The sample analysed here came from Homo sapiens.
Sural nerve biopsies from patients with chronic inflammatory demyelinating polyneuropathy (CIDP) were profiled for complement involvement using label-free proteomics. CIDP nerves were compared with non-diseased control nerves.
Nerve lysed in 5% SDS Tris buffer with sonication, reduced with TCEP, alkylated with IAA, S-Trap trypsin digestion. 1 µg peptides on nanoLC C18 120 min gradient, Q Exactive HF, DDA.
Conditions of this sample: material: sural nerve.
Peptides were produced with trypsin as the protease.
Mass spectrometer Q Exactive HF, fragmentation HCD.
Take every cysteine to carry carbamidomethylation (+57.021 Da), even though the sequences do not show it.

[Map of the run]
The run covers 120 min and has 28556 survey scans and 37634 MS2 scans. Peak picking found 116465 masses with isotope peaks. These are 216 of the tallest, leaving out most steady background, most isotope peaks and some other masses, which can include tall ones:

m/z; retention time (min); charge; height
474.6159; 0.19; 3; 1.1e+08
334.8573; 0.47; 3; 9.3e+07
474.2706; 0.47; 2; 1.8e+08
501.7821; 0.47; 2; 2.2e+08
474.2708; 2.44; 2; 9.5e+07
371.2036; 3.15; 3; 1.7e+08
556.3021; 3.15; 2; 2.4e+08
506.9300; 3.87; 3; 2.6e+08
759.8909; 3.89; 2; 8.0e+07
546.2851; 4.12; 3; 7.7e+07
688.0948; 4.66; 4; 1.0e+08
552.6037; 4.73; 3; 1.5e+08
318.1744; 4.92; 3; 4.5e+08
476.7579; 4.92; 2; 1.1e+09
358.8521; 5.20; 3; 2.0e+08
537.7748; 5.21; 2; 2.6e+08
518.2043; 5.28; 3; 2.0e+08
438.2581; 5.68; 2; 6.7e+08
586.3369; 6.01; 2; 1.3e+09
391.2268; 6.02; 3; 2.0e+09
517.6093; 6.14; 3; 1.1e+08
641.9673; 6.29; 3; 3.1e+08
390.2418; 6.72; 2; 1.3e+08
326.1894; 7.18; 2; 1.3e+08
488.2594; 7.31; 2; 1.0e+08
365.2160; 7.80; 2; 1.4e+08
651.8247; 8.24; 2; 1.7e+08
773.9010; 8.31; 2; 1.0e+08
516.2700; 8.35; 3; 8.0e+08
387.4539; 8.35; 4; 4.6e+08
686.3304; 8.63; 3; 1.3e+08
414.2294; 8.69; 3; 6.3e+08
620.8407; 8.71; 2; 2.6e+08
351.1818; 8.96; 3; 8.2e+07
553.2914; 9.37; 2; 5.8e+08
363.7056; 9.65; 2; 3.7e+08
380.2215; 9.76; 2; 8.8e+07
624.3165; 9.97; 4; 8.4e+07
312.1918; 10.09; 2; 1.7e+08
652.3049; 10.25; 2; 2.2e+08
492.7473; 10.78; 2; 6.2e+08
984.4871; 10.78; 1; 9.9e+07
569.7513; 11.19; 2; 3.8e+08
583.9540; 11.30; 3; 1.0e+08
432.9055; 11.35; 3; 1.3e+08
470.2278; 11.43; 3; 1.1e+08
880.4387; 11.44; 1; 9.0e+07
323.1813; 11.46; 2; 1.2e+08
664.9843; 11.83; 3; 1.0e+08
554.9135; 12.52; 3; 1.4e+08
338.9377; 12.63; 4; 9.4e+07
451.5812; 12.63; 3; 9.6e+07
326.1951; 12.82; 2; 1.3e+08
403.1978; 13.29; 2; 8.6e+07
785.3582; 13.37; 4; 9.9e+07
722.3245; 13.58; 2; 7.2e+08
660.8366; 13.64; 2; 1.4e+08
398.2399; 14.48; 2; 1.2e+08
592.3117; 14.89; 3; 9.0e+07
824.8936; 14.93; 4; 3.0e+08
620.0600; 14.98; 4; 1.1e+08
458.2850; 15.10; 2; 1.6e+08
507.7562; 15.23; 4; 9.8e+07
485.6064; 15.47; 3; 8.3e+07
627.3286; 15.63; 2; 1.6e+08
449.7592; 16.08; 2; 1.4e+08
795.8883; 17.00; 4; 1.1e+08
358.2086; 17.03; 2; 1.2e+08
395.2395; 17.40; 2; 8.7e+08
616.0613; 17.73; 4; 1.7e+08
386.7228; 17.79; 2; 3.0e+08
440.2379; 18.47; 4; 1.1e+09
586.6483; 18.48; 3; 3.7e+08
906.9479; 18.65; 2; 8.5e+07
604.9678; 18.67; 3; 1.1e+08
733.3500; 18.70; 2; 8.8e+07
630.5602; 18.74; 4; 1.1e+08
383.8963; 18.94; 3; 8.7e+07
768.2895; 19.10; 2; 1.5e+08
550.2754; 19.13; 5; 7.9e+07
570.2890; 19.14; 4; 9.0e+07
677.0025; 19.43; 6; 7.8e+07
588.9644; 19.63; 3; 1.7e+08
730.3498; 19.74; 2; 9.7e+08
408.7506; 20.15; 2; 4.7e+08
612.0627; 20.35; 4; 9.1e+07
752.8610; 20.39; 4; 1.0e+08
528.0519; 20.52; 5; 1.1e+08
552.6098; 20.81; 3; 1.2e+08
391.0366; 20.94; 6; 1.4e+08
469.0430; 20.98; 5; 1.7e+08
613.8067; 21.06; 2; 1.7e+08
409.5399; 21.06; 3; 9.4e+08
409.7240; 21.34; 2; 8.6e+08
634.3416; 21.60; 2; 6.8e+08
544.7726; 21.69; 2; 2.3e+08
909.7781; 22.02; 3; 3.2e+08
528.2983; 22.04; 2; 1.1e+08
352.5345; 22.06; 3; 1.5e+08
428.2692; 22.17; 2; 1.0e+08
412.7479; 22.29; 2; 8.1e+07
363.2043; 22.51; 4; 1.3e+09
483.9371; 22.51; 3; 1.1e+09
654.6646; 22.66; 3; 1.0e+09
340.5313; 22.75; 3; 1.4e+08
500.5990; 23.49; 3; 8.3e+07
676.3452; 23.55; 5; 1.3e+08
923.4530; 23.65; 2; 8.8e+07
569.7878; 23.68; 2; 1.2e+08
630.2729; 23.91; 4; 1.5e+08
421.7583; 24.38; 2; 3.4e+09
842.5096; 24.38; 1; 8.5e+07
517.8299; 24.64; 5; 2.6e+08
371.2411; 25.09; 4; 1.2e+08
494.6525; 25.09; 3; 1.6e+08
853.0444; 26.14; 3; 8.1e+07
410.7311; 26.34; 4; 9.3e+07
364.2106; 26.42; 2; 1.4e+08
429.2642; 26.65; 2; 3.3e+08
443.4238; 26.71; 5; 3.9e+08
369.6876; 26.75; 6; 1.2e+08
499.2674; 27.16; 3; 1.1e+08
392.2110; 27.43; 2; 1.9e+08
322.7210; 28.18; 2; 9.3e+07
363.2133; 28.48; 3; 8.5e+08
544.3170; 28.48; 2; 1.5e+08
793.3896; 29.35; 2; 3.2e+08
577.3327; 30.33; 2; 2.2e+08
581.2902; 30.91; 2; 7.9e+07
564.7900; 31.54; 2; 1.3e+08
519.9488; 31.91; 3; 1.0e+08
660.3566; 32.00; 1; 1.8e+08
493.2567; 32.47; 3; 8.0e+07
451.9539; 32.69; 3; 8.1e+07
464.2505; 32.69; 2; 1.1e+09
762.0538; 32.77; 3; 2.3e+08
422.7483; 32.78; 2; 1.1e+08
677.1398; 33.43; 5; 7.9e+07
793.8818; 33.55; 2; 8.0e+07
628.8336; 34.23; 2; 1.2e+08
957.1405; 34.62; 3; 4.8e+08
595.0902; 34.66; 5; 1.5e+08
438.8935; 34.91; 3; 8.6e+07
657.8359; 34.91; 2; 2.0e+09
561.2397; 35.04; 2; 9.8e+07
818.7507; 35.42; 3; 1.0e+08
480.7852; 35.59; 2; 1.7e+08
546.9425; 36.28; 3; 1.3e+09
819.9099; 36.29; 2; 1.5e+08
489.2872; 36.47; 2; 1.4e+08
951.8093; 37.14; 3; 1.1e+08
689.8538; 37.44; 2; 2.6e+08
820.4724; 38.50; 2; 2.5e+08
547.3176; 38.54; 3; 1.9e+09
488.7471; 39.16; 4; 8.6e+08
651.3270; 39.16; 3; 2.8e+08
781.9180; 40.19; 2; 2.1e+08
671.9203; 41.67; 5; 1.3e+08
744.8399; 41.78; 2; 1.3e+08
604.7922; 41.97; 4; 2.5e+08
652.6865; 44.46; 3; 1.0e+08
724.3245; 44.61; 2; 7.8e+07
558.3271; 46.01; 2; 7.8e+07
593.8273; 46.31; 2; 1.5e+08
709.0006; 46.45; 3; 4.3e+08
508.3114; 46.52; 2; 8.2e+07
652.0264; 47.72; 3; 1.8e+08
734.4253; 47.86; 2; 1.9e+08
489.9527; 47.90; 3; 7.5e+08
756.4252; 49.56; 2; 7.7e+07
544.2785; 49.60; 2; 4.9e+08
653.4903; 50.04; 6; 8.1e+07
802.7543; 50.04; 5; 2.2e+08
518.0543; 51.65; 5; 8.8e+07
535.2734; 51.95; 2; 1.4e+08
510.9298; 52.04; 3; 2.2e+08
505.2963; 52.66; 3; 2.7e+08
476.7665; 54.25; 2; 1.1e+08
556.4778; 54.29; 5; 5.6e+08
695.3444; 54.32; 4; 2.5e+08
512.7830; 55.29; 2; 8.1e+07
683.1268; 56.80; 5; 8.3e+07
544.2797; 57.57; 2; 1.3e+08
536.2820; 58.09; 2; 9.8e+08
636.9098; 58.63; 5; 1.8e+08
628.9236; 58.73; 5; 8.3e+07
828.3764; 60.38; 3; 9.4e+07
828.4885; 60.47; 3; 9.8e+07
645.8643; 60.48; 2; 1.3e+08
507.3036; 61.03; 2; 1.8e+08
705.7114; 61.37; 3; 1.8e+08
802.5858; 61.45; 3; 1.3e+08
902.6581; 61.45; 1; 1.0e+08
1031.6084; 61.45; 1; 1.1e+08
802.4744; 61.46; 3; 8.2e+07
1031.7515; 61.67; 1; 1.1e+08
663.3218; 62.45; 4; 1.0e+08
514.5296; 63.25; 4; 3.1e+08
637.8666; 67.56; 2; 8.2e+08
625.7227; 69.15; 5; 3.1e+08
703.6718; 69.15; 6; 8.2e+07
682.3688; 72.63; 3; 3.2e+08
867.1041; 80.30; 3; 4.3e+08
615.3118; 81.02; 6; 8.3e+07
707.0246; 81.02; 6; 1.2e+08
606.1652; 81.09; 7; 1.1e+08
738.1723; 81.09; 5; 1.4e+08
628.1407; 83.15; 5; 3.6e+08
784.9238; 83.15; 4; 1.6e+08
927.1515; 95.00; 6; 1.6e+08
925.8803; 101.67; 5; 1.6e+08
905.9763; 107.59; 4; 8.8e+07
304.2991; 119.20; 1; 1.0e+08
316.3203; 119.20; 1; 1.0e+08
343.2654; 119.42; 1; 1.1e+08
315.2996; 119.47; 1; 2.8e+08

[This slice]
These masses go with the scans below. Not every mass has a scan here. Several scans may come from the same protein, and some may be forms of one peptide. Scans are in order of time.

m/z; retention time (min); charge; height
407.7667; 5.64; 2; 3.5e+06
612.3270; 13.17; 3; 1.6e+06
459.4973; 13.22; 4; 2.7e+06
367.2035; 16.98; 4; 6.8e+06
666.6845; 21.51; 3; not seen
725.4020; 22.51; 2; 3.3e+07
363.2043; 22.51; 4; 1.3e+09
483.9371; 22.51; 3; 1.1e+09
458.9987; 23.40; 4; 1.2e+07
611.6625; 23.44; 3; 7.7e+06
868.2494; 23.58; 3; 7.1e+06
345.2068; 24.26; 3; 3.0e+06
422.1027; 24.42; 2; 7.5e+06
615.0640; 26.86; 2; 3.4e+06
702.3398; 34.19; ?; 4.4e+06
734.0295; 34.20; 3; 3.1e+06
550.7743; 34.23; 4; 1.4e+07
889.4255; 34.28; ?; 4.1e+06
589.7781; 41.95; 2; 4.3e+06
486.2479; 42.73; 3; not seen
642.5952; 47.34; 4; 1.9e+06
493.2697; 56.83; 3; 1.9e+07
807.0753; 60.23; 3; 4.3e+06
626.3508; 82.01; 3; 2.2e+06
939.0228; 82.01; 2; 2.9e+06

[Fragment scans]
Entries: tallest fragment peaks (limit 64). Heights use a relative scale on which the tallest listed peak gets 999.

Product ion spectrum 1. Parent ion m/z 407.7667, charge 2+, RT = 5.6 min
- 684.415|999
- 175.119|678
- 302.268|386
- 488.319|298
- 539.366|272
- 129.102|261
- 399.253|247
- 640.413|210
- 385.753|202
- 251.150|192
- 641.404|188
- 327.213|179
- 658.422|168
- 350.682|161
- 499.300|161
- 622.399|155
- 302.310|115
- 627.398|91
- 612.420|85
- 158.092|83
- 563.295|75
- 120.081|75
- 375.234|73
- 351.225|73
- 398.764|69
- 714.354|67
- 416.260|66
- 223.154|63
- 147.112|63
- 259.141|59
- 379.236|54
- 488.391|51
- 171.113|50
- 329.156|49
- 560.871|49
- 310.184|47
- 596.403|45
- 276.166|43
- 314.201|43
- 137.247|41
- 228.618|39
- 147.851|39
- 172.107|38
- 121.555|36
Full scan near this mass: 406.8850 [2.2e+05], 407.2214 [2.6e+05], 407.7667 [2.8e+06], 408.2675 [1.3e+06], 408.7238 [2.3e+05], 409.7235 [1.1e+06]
Fragment matches: 684.42 [y6-NH3]; 175.12 [y1]; 488.32 [y4]; 539.37 [b5]; 399.25 [prec-NH3^2+]; 640.41 [b6]; 327.21 [b3]; 622.40 [b6-H2O]; 627.40 [y5-NH3]; 612.42 [a6]; 158.09 [y1-NH3]; 375.23 [y3]; 351.23 [y6^2+]; 398.76 [prec-H2O^2+]; 259.14 [y2-NH3]; 171.11 [b2]; 310.18 [b3-NH3]; 276.17 [y2]; 314.20 [y5-NH3^2+]
Proposed sequence: IGRLVTR 99%

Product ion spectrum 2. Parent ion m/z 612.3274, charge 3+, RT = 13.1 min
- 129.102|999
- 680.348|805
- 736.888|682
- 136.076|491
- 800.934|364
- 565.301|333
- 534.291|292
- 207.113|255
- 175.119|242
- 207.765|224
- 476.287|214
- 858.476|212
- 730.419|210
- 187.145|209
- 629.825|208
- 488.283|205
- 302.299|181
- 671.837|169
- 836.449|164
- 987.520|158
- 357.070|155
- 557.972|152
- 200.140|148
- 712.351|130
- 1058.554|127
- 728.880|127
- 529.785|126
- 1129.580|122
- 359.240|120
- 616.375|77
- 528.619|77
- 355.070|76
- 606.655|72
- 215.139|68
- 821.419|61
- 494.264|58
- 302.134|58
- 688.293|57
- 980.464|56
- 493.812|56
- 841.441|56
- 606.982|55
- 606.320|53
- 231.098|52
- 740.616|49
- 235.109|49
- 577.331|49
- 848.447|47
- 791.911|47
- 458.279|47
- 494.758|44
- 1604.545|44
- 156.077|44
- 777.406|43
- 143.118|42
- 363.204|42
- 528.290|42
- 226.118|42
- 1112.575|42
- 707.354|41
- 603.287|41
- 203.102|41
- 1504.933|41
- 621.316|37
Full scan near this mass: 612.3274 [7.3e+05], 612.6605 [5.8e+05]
Fragment matches: 680.35 [y12^2+]; 736.89 [y13^2+]; 136.08 [imm(Y)]; 800.93 [y14^2+]; 565.30 [y10^2+]; 534.29 [y14^3+]; 207.11 [a2]; 175.12 [y1]; 476.29 [b4]; 858.48 [y7]; 730.42 [y6]; 187.15 [LT-CO internal]; 629.83 [y11^2+]; 488.28 [y4]; 671.84 [y12-NH3^2+]; 836.45 [y15^2+]; 987.52 [y8]; 557.97 [y15^3+]; 200.14 [AK internal]; 1058.55 [y9]; 529.79 [y9^2+]; 1129.58 [y10]; 359.24 [y3]; 616.38 [y5]; 606.66 [prec-NH3^3+]; 215.14 [LT internal]; 494.26 [y8^2+]; 302.13 [TEA internal]; 841.44 [y7-NH3]; 606.32 [prec-H2O^3+]; 231.10 [TE internal]; 235.11 [b2]; 577.33 [b5]; 848.45 [b8]; 458.28 [b4-H2O]; 777.41 [b7]; 363.20 [b3]; 1112.58 [y10-NH3]; 203.10 [TE-CO internal]; 621.32 [y11-NH3^2+]
Proposed sequence: YAKLTEAAEQNKEAIR 99%

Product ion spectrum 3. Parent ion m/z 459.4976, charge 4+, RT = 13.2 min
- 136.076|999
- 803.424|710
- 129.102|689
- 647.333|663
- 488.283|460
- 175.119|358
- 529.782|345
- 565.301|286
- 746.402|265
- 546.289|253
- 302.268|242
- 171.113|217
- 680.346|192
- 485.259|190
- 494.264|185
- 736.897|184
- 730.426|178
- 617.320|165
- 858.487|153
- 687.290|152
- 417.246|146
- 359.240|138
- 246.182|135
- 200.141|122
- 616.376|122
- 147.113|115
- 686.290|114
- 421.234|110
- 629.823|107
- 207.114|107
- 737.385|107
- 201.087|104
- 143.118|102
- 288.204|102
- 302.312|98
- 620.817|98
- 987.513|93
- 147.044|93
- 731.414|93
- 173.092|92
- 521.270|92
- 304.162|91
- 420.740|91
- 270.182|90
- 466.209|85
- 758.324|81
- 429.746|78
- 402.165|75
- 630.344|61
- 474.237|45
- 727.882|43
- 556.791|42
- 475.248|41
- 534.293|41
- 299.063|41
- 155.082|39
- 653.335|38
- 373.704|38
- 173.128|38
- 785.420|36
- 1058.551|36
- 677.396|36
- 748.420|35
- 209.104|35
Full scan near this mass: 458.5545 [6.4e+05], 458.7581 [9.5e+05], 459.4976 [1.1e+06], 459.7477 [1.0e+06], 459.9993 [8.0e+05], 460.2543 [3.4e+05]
The same neutral mass as scan 2, at another charge and at about the same time. The peaks in common include that scan's y8^2+, y9, y9^2+, y10^2+, y11^2+, y12^2+, y13^2+ and y14^3+.
Fragment matches: 136.08 [imm(Y)]; 488.28 [y4]; 175.12 [y1]; 529.78 [y9^2+]; 565.30 [y10^2+]; 680.35 [y12^2+]; 485.26 [y8-H2O^2+]; 494.26 [y8^2+]; 736.90 [y13^2+]; 730.43 [y6]; 858.49 [y7]; 359.24 [y3]; 200.14 [AK internal]; 616.38 [y5]; 421.23 [y7-NH3^2+]; 629.82 [y11^2+]; 207.11 [a2]; 201.09 [EA internal]; 288.20 [y2]; 620.82 [y11-H2O^2+]; 987.51 [y8]; 173.09 [EA-CO internal]; 521.27 [y9-NH3^2+]; 420.74 [y7-H2O^2+]; 429.75 [y7^2+]; 727.88 [y13-H2O^2+]; 556.79 [y10-NH3^2+]; 534.29 [y14^3+]; 1058.55 [y9]
Proposed sequence: YAKLTEAAEQNKEAIR 99%

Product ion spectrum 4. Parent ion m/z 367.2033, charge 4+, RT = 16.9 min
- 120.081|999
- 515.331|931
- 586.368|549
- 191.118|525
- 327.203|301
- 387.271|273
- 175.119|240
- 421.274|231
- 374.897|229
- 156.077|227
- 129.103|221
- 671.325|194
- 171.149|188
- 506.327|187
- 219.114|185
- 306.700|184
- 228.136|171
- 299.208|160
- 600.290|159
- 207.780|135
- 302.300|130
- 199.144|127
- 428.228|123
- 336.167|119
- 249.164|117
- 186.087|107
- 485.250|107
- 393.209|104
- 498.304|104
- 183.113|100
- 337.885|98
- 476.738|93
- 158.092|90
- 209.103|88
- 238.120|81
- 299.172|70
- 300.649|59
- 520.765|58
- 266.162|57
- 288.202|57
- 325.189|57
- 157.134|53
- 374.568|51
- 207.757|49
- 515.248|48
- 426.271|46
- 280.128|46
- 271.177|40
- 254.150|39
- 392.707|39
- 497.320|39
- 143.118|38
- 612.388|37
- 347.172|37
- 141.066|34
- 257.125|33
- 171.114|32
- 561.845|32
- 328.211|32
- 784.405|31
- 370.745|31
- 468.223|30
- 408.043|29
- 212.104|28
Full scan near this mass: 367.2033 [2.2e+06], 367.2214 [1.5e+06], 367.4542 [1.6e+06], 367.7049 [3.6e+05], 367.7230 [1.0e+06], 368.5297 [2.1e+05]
Fragment matches: 327.20 [b4]; 156.08 [y1]; 671.33 [y5]; 171.15 [a2]; 228.14 [VAG internal]; 299.21 [a4]; 600.29 [y4]; 199.14 [b2]; 428.23 [y7^2+]; 336.17 [y5^2+]; 485.25 [y8^2+]; 476.74 [y8-NH3^2+]; 299.17 [NAL internal]; 300.65 [y4^2+]; 520.77 [y9^2+]; 426.27 [b5]; 392.71 [y6^2+]; 257.13 [ANA internal]; 784.41 [y6]
Proposed sequence: VVAGVANALAH(ox)KYH 65%; or VVAGVANALAHKYH(ox) 5%; or something unlisted 30%
Same sequence; the site is what is uncertain.

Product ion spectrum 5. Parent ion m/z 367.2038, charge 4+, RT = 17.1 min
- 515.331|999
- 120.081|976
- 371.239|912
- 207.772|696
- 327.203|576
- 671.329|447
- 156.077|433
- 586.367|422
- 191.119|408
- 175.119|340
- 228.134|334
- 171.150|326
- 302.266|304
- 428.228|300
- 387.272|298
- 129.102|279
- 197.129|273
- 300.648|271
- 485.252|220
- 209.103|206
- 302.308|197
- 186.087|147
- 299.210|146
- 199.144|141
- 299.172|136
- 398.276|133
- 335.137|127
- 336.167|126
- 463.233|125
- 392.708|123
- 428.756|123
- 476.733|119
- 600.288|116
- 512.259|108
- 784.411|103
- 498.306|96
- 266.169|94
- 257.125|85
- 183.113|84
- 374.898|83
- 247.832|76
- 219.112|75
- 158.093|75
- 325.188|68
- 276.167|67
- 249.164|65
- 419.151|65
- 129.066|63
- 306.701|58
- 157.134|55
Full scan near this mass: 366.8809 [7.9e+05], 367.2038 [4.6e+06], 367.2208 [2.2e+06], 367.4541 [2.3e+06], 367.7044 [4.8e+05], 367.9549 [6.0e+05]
Fragment matches: 327.20 [b4]; 671.33 [y5]; 228.13 [VAG internal]; 171.15 [a2]; 428.23 [y7^2+]; 300.65 [y4^2+]; 485.25 [y8^2+]; 299.21 [a4]; 199.14 [b2]; 299.17 [NAL internal]; 335.14 [y2]; 336.17 [y5^2+]; 463.23 [y3]; 392.71 [y6^2+]; 476.73 [y8-NH3^2+]; 600.29 [y4]; 512.26 [y9-NH3^2+]; 784.41 [y6]; 257.13 [ANA internal]
Proposed sequence: VVAGVANALAHKYH(ox) 45%; or something unlisted 55%

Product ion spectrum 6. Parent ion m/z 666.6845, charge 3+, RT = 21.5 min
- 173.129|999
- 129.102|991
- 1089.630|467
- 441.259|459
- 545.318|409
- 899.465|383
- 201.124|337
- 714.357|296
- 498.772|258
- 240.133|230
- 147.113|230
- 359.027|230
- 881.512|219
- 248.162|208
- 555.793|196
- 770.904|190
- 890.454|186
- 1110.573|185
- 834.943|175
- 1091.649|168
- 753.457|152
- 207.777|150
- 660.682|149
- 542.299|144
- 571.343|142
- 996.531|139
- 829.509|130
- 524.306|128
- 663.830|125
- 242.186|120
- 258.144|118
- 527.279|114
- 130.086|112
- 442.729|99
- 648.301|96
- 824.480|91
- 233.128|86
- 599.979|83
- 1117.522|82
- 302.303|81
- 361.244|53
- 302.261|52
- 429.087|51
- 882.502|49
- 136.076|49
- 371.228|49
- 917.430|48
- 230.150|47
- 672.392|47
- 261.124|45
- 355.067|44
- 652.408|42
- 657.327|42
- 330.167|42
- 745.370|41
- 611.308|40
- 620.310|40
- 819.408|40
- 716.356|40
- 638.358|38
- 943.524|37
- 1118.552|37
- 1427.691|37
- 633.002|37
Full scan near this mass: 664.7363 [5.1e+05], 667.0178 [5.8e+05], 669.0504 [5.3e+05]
Fragment matches: 173.13 [a2]; 129.10 [y1-H2O]; 441.26 [y8^2+]; 899.47 [y17^2+]; 201.12 [b2]; 714.36 [y14^2+]; 498.77 [y9^2+]; 240.13 [EK-H2O internal]; 147.11 [y1]; 881.51 [y8]; 248.16 [y2]; 555.79 [y11^2+]; 770.90 [y15^2+]; 890.45 [y17-H2O^2+]; 1110.57 [y11]; 834.94 [y16^2+]; 753.46 [y6]; 660.68 [prec-H2O^3+]; 571.34 [b5]; 996.53 [y9]; 524.31 [y4]; 663.83 [y13^2+]; 242.19 [KI internal]; 258.14 [EK internal]; 527.28 [y10^2+]; 130.09 [y1-NH3]; 824.48 [y7]; 599.98 [y17^3+]; 1117.52 [b11]; 361.24 [y3]; 136.08 [imm(Y)]; 371.23 [EKI internal]; 230.15 [y2-H2O]; 672.39 [b6]; 652.41 [y5]; 330.17 [b3]; 611.31 [y12-H2O^2+]; 620.31 [y12^2+]; 819.41 [b16^2+]; 1427.69 [y14]; 633.00 [y18^3+]
Proposed sequence: TVEKITSEGGDGATKYITK 99%

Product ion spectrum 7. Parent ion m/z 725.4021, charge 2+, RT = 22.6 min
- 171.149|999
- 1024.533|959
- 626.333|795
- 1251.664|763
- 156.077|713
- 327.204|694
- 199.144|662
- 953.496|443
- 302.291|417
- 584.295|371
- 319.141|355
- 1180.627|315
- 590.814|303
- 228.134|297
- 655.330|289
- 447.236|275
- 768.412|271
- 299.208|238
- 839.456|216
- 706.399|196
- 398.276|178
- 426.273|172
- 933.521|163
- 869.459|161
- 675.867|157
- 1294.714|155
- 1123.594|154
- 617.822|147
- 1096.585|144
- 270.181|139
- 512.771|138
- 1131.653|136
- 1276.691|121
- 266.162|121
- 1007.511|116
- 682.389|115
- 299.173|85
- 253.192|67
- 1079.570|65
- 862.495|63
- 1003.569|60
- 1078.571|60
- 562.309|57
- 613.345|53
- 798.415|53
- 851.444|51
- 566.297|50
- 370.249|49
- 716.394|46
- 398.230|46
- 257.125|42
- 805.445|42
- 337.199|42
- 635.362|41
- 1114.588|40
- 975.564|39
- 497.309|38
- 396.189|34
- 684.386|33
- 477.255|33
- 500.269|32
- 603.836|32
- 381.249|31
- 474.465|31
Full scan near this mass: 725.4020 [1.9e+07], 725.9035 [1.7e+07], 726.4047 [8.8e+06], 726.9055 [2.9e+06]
Fragment matches: 171.15 [a2]; 1024.53 [y9]; 626.33 [y12^2+]; 1251.66 [y12]; 156.08 [y1]; 327.20 [b4]; 199.14 [b2]; 953.50 [y8]; 584.30 [y4]; 319.14 [y2]; 1180.63 [y11]; 590.81 [y11^2+]; 228.13 [VAG internal]; 655.33 [y5]; 447.24 [y3]; 768.41 [y6]; 299.21 [a4]; 839.46 [y7]; 398.28 [a5]; 426.27 [b5]; 675.87 [y13^2+]; 1294.71 [b13]; 1123.59 [y10]; 617.82 [y12-NH3^2+]; 270.18 [b3]; 512.77 [y9^2+]; 1131.65 [b12]; 266.16 [HK internal]; 1007.51 [y9-NH3]; 682.39 [b8]; 299.17 [NAL internal]; 1003.57 [b11]; 562.31 [y10^2+]; 716.39 [prec-H2O^2+]; 257.13 [ANA internal]; 337.20 [AHK internal]; 497.31 [b6]; 477.26 [y8^2+]
Proposed sequence: VVAGVANALAHKYH 99%

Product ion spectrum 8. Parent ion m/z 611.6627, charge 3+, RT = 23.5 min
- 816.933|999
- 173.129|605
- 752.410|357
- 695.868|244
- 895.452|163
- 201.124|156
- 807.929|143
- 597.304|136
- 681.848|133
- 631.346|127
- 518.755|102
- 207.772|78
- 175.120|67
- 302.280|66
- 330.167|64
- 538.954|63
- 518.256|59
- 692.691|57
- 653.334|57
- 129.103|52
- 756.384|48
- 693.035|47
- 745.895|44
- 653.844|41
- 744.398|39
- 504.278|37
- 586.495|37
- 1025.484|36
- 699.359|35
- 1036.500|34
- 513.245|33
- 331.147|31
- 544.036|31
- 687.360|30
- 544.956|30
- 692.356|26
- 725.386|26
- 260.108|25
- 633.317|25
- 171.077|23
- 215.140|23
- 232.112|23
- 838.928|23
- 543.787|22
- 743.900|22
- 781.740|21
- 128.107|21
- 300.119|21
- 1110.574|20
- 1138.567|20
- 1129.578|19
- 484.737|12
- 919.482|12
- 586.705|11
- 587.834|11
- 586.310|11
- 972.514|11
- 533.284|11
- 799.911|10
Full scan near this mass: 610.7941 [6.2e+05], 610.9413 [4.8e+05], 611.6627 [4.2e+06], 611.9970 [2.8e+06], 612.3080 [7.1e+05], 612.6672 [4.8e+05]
Fragment matches: 816.93 [y14^2+]; 173.13 [a2]; 752.41 [y13^2+]; 695.87 [y12^2+]; 201.12 [b2]; 807.93 [y14-H2O^2+]; 631.35 [y11^2+]; 175.12 [y1]; 330.17 [b3]; 744.40 [y13-NH3^2+ 13C]; 504.28 [y4]; 687.36 [y12-NH3^2+]; 544.96 [y14^3+]; 633.32 [y5]; 743.90 [y13-NH3^2+]; 919.48 [y8]; 587.83 [y10^2+]
Proposed sequence: SIELESVRGTKESLER 99%

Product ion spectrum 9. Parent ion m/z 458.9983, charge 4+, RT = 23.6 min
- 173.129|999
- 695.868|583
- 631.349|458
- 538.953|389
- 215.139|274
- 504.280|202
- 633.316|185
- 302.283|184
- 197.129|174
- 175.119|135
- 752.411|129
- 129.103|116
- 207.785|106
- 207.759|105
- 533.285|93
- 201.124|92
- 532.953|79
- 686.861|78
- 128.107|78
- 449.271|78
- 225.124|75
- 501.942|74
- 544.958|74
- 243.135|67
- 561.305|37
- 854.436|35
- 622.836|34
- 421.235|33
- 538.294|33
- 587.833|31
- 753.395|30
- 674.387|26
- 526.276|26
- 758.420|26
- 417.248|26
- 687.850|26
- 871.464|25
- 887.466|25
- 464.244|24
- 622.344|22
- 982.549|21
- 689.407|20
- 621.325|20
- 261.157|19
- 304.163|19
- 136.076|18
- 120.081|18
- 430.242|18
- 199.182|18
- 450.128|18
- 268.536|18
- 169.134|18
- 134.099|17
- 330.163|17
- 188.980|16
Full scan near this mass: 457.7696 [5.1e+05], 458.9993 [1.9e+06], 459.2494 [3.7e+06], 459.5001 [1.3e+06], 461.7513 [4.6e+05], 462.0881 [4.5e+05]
The same neutral mass as scan 8, in a different charge state and at about the same time. The peaks in common include scan 8's y1, y4, y5, y10^2+, y11^2+, y12^2+, y13^2+ and y14^3+.
Fragment matches: 173.13 [a2]; 695.87 [y12^2+]; 631.35 [y11^2+]; 215.14 [IE-CO internal]; 504.28 [y4]; 633.32 [y5]; 175.12 [y1]; 752.41 [y13^2+]; 201.12 [b2]; 686.86 [y12-H2O^2+]; 225.12 [IE-H2O internal]; 501.94 [y13^3+]; 544.96 [y14^3+]; 243.14 [IE internal]; 622.84 [y11-NH3^2+]; 421.24 [y11^3+]; 538.29 [y9^2+]; 587.83 [y10^2+]; 417.25 [y3]; 464.24 [y12^3+]; 622.34 [y11-H2O^2+]; 304.16 [y2]; 330.16 [b3]
Proposed sequence: SIELESVRGTKESLER 99%

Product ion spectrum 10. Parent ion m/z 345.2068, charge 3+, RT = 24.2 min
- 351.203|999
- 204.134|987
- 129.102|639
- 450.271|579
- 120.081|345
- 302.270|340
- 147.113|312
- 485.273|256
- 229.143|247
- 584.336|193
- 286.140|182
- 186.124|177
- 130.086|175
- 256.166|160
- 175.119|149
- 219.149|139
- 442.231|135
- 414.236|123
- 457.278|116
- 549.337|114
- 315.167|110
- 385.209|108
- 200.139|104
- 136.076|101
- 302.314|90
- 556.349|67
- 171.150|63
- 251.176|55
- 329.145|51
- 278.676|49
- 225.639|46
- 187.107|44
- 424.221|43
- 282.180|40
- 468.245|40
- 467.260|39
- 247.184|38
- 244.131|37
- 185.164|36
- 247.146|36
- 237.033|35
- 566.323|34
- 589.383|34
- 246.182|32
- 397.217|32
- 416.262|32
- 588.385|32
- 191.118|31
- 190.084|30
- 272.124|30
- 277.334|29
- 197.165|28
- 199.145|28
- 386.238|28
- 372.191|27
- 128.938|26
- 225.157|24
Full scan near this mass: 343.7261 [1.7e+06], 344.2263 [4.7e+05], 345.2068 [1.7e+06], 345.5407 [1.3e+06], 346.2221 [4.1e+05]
Fragment matches: 351.20 [y3]; 204.13 [y2]; 129.10 [y1-H2O]; 450.27 [y4]; 120.08 [imm(F)]; 147.11 [y1]; 485.27 [b5]; 584.34 [b6]; 286.14 [DGL internal]; 186.12 [y2-H2O]; 130.09 [y1-NH3]; 219.15 [VF-CO internal]; 414.24 [KDGL internal]; 457.28 [a5]; 549.34 [y5]; 315.17 [b3]; 385.21 [DGLV internal]; 200.14 [b2]; 556.35 [a6]; 171.15 [VV-CO internal]; 225.64 [y4^2+]; 187.11 [y2-NH3]; 468.25 [b5-NH3]; 467.26 [b5-H2O]; 244.13 [KD internal]; 247.15 [VF internal]; 199.15 [VV internal]; 372.19 [b4]
Proposed sequence: AKDGLVVFGK 99%

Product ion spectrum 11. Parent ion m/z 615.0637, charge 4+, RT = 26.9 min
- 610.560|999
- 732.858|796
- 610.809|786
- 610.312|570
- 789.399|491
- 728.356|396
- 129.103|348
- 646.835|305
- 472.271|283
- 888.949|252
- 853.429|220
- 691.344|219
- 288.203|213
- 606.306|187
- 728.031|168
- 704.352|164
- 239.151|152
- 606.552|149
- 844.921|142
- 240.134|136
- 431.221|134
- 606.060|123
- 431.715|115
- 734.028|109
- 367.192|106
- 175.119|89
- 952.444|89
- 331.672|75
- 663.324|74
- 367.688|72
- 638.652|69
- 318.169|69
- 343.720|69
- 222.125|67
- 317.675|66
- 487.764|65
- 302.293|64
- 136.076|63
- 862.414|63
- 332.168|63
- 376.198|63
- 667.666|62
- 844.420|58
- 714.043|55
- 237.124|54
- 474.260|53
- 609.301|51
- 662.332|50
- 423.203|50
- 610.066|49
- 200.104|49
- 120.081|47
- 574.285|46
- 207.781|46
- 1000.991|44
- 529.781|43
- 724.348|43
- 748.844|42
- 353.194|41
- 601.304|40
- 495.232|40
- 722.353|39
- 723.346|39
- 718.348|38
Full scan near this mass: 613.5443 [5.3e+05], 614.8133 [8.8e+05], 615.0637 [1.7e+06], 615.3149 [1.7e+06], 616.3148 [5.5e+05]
Fragment matches: 610.56 [prec-NH3^4+]; 732.86 [y12^2+]; 610.81 [prec-NH3^4+ 13C]; 610.31 [prec-H2O^4+]; 789.40 [y13^2+]; 646.84 [y10^2+]; 472.27 [y7^2+]; 888.95 [y15^2+]; 853.43 [y14^2+]; 691.34 [y18^3+]; 288.20 [y2]; 704.35 [y11^2+]; 239.15 [b2-H2O]; 844.92 [y14-NH3^2+]; 240.13 [b2-NH3]; 431.22 [b8-H2O^2+]; 431.72 [b8-NH3^2+]; 734.03 [y19^3+]; 367.19 [b7-H2O^2+]; 175.12 [y1]; 331.67 [b6-H2O^2+]; 663.32 [b6-NH3]; 638.65 [y16^3+]; 343.72 [y5^2+]; 487.76 [b9-H2O^2+]; 136.08 [imm(Y)]; 862.41 [b8-NH3]; 332.17 [b6-NH3^2+]; 376.20 [b7^2+]; 667.67 [y17^3+]; 844.42 [y14-H2O^2+]; 609.30 [b12-H2O^2+]; 662.33 [b6-H2O]; 200.10 [QA internal]; 120.08 [b2-H2O^2+]; 574.29 [b11-NH3^2+]; 1000.99 [y17^2+]; 529.78 [y8^2+]; 724.35 [y12-NH3^2+]; 748.84 [b14-NH3^2+]
Proposed sequence: QKQASHAQLGDAYDQEIRELR isolated at M+1 99%

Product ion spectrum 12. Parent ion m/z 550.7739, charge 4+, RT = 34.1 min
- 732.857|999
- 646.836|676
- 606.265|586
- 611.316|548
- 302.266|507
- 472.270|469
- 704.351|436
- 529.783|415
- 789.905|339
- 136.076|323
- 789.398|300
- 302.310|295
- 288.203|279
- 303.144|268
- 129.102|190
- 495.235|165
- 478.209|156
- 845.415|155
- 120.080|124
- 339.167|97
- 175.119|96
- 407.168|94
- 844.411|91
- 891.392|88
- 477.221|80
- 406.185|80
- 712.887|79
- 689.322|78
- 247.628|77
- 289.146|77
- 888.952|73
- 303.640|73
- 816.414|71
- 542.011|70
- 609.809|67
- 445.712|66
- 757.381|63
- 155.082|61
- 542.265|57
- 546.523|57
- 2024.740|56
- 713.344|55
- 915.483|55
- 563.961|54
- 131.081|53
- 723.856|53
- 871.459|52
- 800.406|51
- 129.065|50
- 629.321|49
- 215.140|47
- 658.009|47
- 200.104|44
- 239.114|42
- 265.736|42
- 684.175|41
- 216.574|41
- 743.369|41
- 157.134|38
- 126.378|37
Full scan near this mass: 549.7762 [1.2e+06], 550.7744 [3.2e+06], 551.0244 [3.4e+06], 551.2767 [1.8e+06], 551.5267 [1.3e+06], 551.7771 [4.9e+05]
Fragment matches: 732.86 [y12^2+]; 646.84 [y10^2+]; 606.27 [b6-NH3]; 611.32 [y9^2+]; 472.27 [y7^2+]; 704.35 [y11^2+]; 529.78 [y8^2+]; 789.91 [y13^2+ 13C]; 136.08 [imm(Y)]; 789.40 [y13^2+]; 288.20 [y2]; 303.14 [b6-H2O^2+]; 495.24 [b5]; 478.21 [b5-NH3]; 175.12 [y1]; 407.17 [b4-NH3]; 844.41 [y14-H2O^2+]; 891.39 [b9-NH3]; 477.22 [b5-H2O]; 406.19 [b4-H2O]; 888.95 [y15^2+]; 303.64 [b6-NH3^2+]; 445.71 [b9-H2O^2+]; 546.52 [prec-NH3^4+]; 723.86 [y12-H2O^2+]; 200.10 [b2]; 239.11 [b5-H2O^2+]
Proposed sequence: QASHAQLGDAYDQEIRELR 99%

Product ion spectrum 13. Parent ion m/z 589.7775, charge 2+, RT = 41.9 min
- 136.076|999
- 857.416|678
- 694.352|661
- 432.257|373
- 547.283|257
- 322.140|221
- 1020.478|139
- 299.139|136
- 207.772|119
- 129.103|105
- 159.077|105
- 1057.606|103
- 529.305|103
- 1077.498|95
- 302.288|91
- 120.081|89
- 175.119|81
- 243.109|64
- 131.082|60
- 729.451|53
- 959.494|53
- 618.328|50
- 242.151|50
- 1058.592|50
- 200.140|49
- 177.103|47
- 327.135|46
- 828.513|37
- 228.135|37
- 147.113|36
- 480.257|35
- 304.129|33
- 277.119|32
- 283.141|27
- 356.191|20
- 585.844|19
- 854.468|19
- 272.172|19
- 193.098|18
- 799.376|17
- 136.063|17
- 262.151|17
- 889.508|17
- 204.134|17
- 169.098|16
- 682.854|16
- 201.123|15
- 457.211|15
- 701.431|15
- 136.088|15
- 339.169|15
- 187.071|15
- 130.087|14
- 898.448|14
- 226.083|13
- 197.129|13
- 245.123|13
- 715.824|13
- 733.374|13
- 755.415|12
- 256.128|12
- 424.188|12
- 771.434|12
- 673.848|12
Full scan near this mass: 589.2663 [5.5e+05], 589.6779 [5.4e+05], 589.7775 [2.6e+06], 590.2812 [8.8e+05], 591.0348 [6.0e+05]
Fragment matches: 136.08 [imm(Y)]; 857.42 [y7]; 694.35 [y6]; 432.26 [y4]; 547.28 [y5]; 322.14 [b3]; 1020.48 [y8]; 299.14 [YY-CO internal]; 159.08 [b2]; 1077.50 [y9]; 120.08 [imm(F)]; 175.12 [y1]; 131.08 [a2]; 327.14 [YY internal]; 304.13 [b3-H2O]; 262.15 [y2]; 201.12 [IS internal]; 339.17 [y6-NH3^2+]; 245.12 [y2-NH3]
Proposed sequence: TGYYFDGISR 99%

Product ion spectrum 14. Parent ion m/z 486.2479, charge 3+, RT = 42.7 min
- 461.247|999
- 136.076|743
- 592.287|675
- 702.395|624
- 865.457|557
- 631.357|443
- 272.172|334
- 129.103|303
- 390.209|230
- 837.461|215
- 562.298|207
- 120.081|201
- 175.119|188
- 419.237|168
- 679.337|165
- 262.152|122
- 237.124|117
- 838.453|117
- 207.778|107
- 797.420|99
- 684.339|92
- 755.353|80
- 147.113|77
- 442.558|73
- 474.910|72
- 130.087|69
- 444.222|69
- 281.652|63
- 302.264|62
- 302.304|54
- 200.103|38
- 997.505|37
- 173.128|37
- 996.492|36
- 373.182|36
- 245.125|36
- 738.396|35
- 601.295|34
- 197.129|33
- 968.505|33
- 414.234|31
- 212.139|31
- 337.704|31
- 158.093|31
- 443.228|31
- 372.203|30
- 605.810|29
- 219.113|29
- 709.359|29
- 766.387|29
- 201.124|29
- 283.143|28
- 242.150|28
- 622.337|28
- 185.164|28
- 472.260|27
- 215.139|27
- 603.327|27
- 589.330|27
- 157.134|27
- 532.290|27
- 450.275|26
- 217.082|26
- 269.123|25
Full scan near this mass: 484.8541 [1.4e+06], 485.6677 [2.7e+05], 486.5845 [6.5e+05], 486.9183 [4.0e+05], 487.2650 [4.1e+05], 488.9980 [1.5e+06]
Fragment matches: 461.25 [y4]; 136.08 [imm(Y)]; 592.29 [y5]; 702.40 [b6]; 865.46 [b7]; 631.36 [b5]; 390.21 [y3]; 837.46 [a7]; 120.08 [imm(F)]; 175.12 [y1]; 679.34 [y11^2+]; 262.15 [y2]; 755.35 [y6]; 444.22 [y4-NH3]; 200.10 [AQ internal]; 996.49 [b8]; 373.18 [y3-NH3]; 245.13 [y2-NH3]; 968.51 [a8]; 158.09 [y1-NH3]; 372.20 [y3-H2O]; 605.81 [y10^2+]; 532.29 [FRID internal]
Proposed sequence: VFRIDAYMAQSR 90%

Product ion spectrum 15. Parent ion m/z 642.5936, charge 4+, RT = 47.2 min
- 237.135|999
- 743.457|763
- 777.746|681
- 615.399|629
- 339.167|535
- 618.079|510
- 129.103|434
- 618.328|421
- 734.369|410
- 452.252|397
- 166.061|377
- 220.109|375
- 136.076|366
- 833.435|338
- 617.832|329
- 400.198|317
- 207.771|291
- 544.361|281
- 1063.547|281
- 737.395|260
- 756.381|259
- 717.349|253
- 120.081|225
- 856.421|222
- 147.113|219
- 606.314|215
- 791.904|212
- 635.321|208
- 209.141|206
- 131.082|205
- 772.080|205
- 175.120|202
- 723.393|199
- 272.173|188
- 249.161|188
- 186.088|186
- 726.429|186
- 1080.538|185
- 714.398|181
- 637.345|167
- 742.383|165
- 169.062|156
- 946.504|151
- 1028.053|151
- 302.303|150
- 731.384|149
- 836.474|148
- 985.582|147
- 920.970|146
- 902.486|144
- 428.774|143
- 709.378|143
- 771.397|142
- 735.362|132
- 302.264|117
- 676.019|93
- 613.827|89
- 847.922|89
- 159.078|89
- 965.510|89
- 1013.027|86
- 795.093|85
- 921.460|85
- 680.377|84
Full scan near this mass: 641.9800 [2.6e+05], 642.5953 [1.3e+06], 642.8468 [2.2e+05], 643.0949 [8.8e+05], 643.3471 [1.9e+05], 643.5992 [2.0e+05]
Fragment matches: 237.14 [b2]; 743.46 [y6]; 777.75 [y19^3+]; 615.40 [y5]; 618.08 [y20^4+ 13C]; 129.10 [y1-H2O]; 618.33 [y20^4+ 13C2]; 136.08 [imm(Y)]; 617.83 [y20^4+]; 400.20 [b3]; 544.36 [y4]; 756.38 [b12^2+]; 856.42 [b14^2+]; 147.11 [y1]; 791.90 [b13^2+]; 635.32 [b10^2+]; 209.14 [a2]; 723.39 [y18^3+]; 726.43 [y6-NH3]; 714.40 [y12^2+]; 1028.05 [y17^2+]; 985.58 [y8]; 428.77 [y7^2+]
Proposed sequence: VHYLEQQNKEIEAEIQALRQK 99%

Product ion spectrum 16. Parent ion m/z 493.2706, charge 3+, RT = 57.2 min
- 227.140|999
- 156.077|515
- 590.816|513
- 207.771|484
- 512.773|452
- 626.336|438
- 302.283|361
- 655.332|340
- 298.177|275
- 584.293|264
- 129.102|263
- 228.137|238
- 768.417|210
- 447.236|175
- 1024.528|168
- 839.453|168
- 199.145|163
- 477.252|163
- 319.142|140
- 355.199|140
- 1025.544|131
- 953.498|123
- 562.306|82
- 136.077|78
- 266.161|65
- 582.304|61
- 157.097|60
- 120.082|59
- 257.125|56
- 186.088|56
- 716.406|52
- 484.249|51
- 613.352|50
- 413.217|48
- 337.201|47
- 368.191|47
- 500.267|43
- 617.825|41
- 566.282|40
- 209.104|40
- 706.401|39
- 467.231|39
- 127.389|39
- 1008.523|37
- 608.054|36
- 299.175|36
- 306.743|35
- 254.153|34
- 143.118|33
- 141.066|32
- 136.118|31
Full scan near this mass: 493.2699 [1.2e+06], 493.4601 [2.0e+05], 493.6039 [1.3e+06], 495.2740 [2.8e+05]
Against scan 7, this peptide measures about 28.00 Da heavier. Shared peaks include scan 7's y7, y8, y8^2+, y9, y9^2+, y10^2+, y11^2+ and y12^2+. Moved by the same mass: scan 7's b2 to 227.14, b3 to 298.18, b4 to 355.20.
Fragment matches: 227.14 [b2]; 156.08 [y1]; 590.82 [y11^2+]; 512.77 [y9^2+]; 626.34 [y12^2+]; 655.33 [y5]; 298.18 [b3]; 584.29 [y4]; 129.10 [GV-CO internal]; 768.42 [y6]; 447.24 [y3]; 1024.53 [y9]; 839.45 [y7]; 199.15 [a2]; 477.25 [y8^2+]; 319.14 [y2]; 355.20 [b4]; 953.50 [y8]; 562.31 [y10^2+]; 136.08 [imm(Y)]; 266.16 [HK internal]; 582.30 [y11-NH3^2+]; 157.10 [GV internal]; 257.13 [ANA internal]; 186.09 [AN internal]; 337.20 [AHK internal]; 500.27 [AHKY internal]; 617.83 [y12-NH3^2+]; 566.28 [y4-H2O]; 209.10 [AH internal]
Proposed sequence: (fo)-VVAGVANALAHKYH 85%; or something unlisted 15%

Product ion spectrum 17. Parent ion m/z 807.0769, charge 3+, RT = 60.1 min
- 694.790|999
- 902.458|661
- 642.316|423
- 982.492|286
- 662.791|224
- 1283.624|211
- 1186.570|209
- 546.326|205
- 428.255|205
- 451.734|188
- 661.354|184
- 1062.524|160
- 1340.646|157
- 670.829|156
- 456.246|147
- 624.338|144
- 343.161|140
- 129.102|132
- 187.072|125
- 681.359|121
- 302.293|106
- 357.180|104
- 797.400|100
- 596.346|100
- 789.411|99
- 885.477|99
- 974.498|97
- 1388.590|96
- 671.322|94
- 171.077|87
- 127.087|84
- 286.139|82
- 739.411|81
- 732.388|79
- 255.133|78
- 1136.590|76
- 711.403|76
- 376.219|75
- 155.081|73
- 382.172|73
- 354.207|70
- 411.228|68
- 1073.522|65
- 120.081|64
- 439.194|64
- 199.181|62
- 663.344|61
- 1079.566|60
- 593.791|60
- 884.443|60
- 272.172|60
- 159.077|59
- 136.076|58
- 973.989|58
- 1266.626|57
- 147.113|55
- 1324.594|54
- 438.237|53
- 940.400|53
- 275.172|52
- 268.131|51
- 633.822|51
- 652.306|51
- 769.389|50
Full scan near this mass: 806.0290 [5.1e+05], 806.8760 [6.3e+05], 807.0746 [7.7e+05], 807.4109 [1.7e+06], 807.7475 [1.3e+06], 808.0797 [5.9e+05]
Fragment matches: nothing assigned
Proposed sequence: no peptide assigned

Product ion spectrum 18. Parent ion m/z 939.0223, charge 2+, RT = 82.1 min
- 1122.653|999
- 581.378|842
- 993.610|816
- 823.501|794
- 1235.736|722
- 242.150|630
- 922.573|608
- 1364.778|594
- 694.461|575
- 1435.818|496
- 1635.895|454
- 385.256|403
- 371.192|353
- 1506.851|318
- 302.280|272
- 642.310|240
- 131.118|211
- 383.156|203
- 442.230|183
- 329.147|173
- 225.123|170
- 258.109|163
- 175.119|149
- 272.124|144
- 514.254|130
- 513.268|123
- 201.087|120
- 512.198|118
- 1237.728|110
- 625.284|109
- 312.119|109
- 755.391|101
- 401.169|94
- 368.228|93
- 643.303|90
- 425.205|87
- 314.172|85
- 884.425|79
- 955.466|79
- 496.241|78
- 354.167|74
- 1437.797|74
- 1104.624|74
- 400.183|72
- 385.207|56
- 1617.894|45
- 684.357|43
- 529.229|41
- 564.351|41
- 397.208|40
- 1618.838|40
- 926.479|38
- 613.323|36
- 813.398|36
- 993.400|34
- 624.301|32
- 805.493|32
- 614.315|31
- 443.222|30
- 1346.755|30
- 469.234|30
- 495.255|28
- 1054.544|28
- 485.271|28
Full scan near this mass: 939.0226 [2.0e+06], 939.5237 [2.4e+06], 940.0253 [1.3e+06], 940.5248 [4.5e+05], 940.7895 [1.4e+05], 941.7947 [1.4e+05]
Fragment matches: 1122.65 [y10]; 581.38 [y5]; 993.61 [y9]; 823.50 [y7]; 1235.74 [y11]; 242.15 [b2]; 922.57 [y8]; 1364.78 [y12]; 694.46 [y6]; 1435.82 [y13]; 1635.90 [y15]; 385.26 [y3]; 371.19 [b3]; 1506.85 [y14]; 642.31 [b6]; 442.23 [b4]; 329.15 [QEA internal]; 225.12 [b2-NH3]; 258.11 [QE internal]; 175.12 [y1]; 272.12 [EAA internal]; 513.27 [b5]; 201.09 [EA internal]; 625.28 [b6-NH3]; 755.39 [b7]; 401.17 [EAAE internal]; 368.23 [y3-NH3]; 425.21 [b4-NH3]; 314.17 [AEL internal]; 955.47 [b9]; 496.24 [b5-NH3]; 354.17 [b3-NH3]; 400.18 [QEAA internal]; 385.21 [AAEL internal]; 1617.89 [y15-H2O]; 564.35 [y5-NH3]; 624.30 [b6-H2O]; 805.49 [y7-H2O]; 614.32 [a6]; 495.26 [b5-H2O]; 1054.54 [b10]; 485.27 [a5]
Proposed sequence: LQEAAELEAVELPVPIR 99%

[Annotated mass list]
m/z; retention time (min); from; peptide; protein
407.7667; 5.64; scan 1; IGRLVTR; GAPDH (or a close relative)
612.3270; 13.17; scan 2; YAKLTEAAEQNKEAIR; NEFM
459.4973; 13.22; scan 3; YAKLTEAAEQNKEAIR; NEFM
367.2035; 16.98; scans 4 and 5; VVAGVANALAH(ox)KYH (uncertain); HBB (or a close relative), if the peptide is right
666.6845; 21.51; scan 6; TVEKITSEGGDGATKYITK; NEFM
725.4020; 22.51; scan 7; VVAGVANALAHKYH; HBB (or a close relative)
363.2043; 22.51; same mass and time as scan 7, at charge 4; VVAGVANALAHKYH; HBB (or a close relative)
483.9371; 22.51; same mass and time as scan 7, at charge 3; VVAGVANALAHKYH; HBB (or a close relative)
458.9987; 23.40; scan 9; SIELESVRGTKESLER; NEFM
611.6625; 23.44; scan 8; SIELESVRGTKESLER; NEFM
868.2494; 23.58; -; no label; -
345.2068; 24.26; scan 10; AKDGLVVFGK; SCRN1
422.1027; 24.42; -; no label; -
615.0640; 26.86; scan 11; QKQASHAQLGDAYDQEIRELR isolated at M+1; NEFM
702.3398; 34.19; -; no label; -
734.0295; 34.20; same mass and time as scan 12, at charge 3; QASHAQLGDAYDQEIRELR; NEFM
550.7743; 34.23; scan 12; QASHAQLGDAYDQEIRELR; NEFM
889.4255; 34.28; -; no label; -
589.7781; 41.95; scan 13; TGYYFDGISR; FBLN1
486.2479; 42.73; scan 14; VFRIDAYMAQSR; SLC4A1
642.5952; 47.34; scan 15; VHYLEQQNKEIEAEIQALRQK; NEFM
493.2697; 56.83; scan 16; (fo)-VVAGVANALAHKYH; HBB (or a close relative)
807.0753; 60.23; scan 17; no label; -
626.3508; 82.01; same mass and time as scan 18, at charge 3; LQEAAELEAVELPVPIR; SLC4A1
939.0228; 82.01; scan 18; LQEAAELEAVELPVPIR; SLC4A1

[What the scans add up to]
- Scans 2, 3, 6, 8, 9, 11, 12 and 15: 6 peptides of Neurofilament medium polypeptide (NEFM, P07197). These scans cover residues 119-158, 296-311, 328-343 and 857-875 of its 916 residues.
- Scans 14 and 18: 2 peptides of Band 3 anion transport protein (SLC4A1, P02730). These scans cover residues 247-263 and 293-304 of its 911 residues.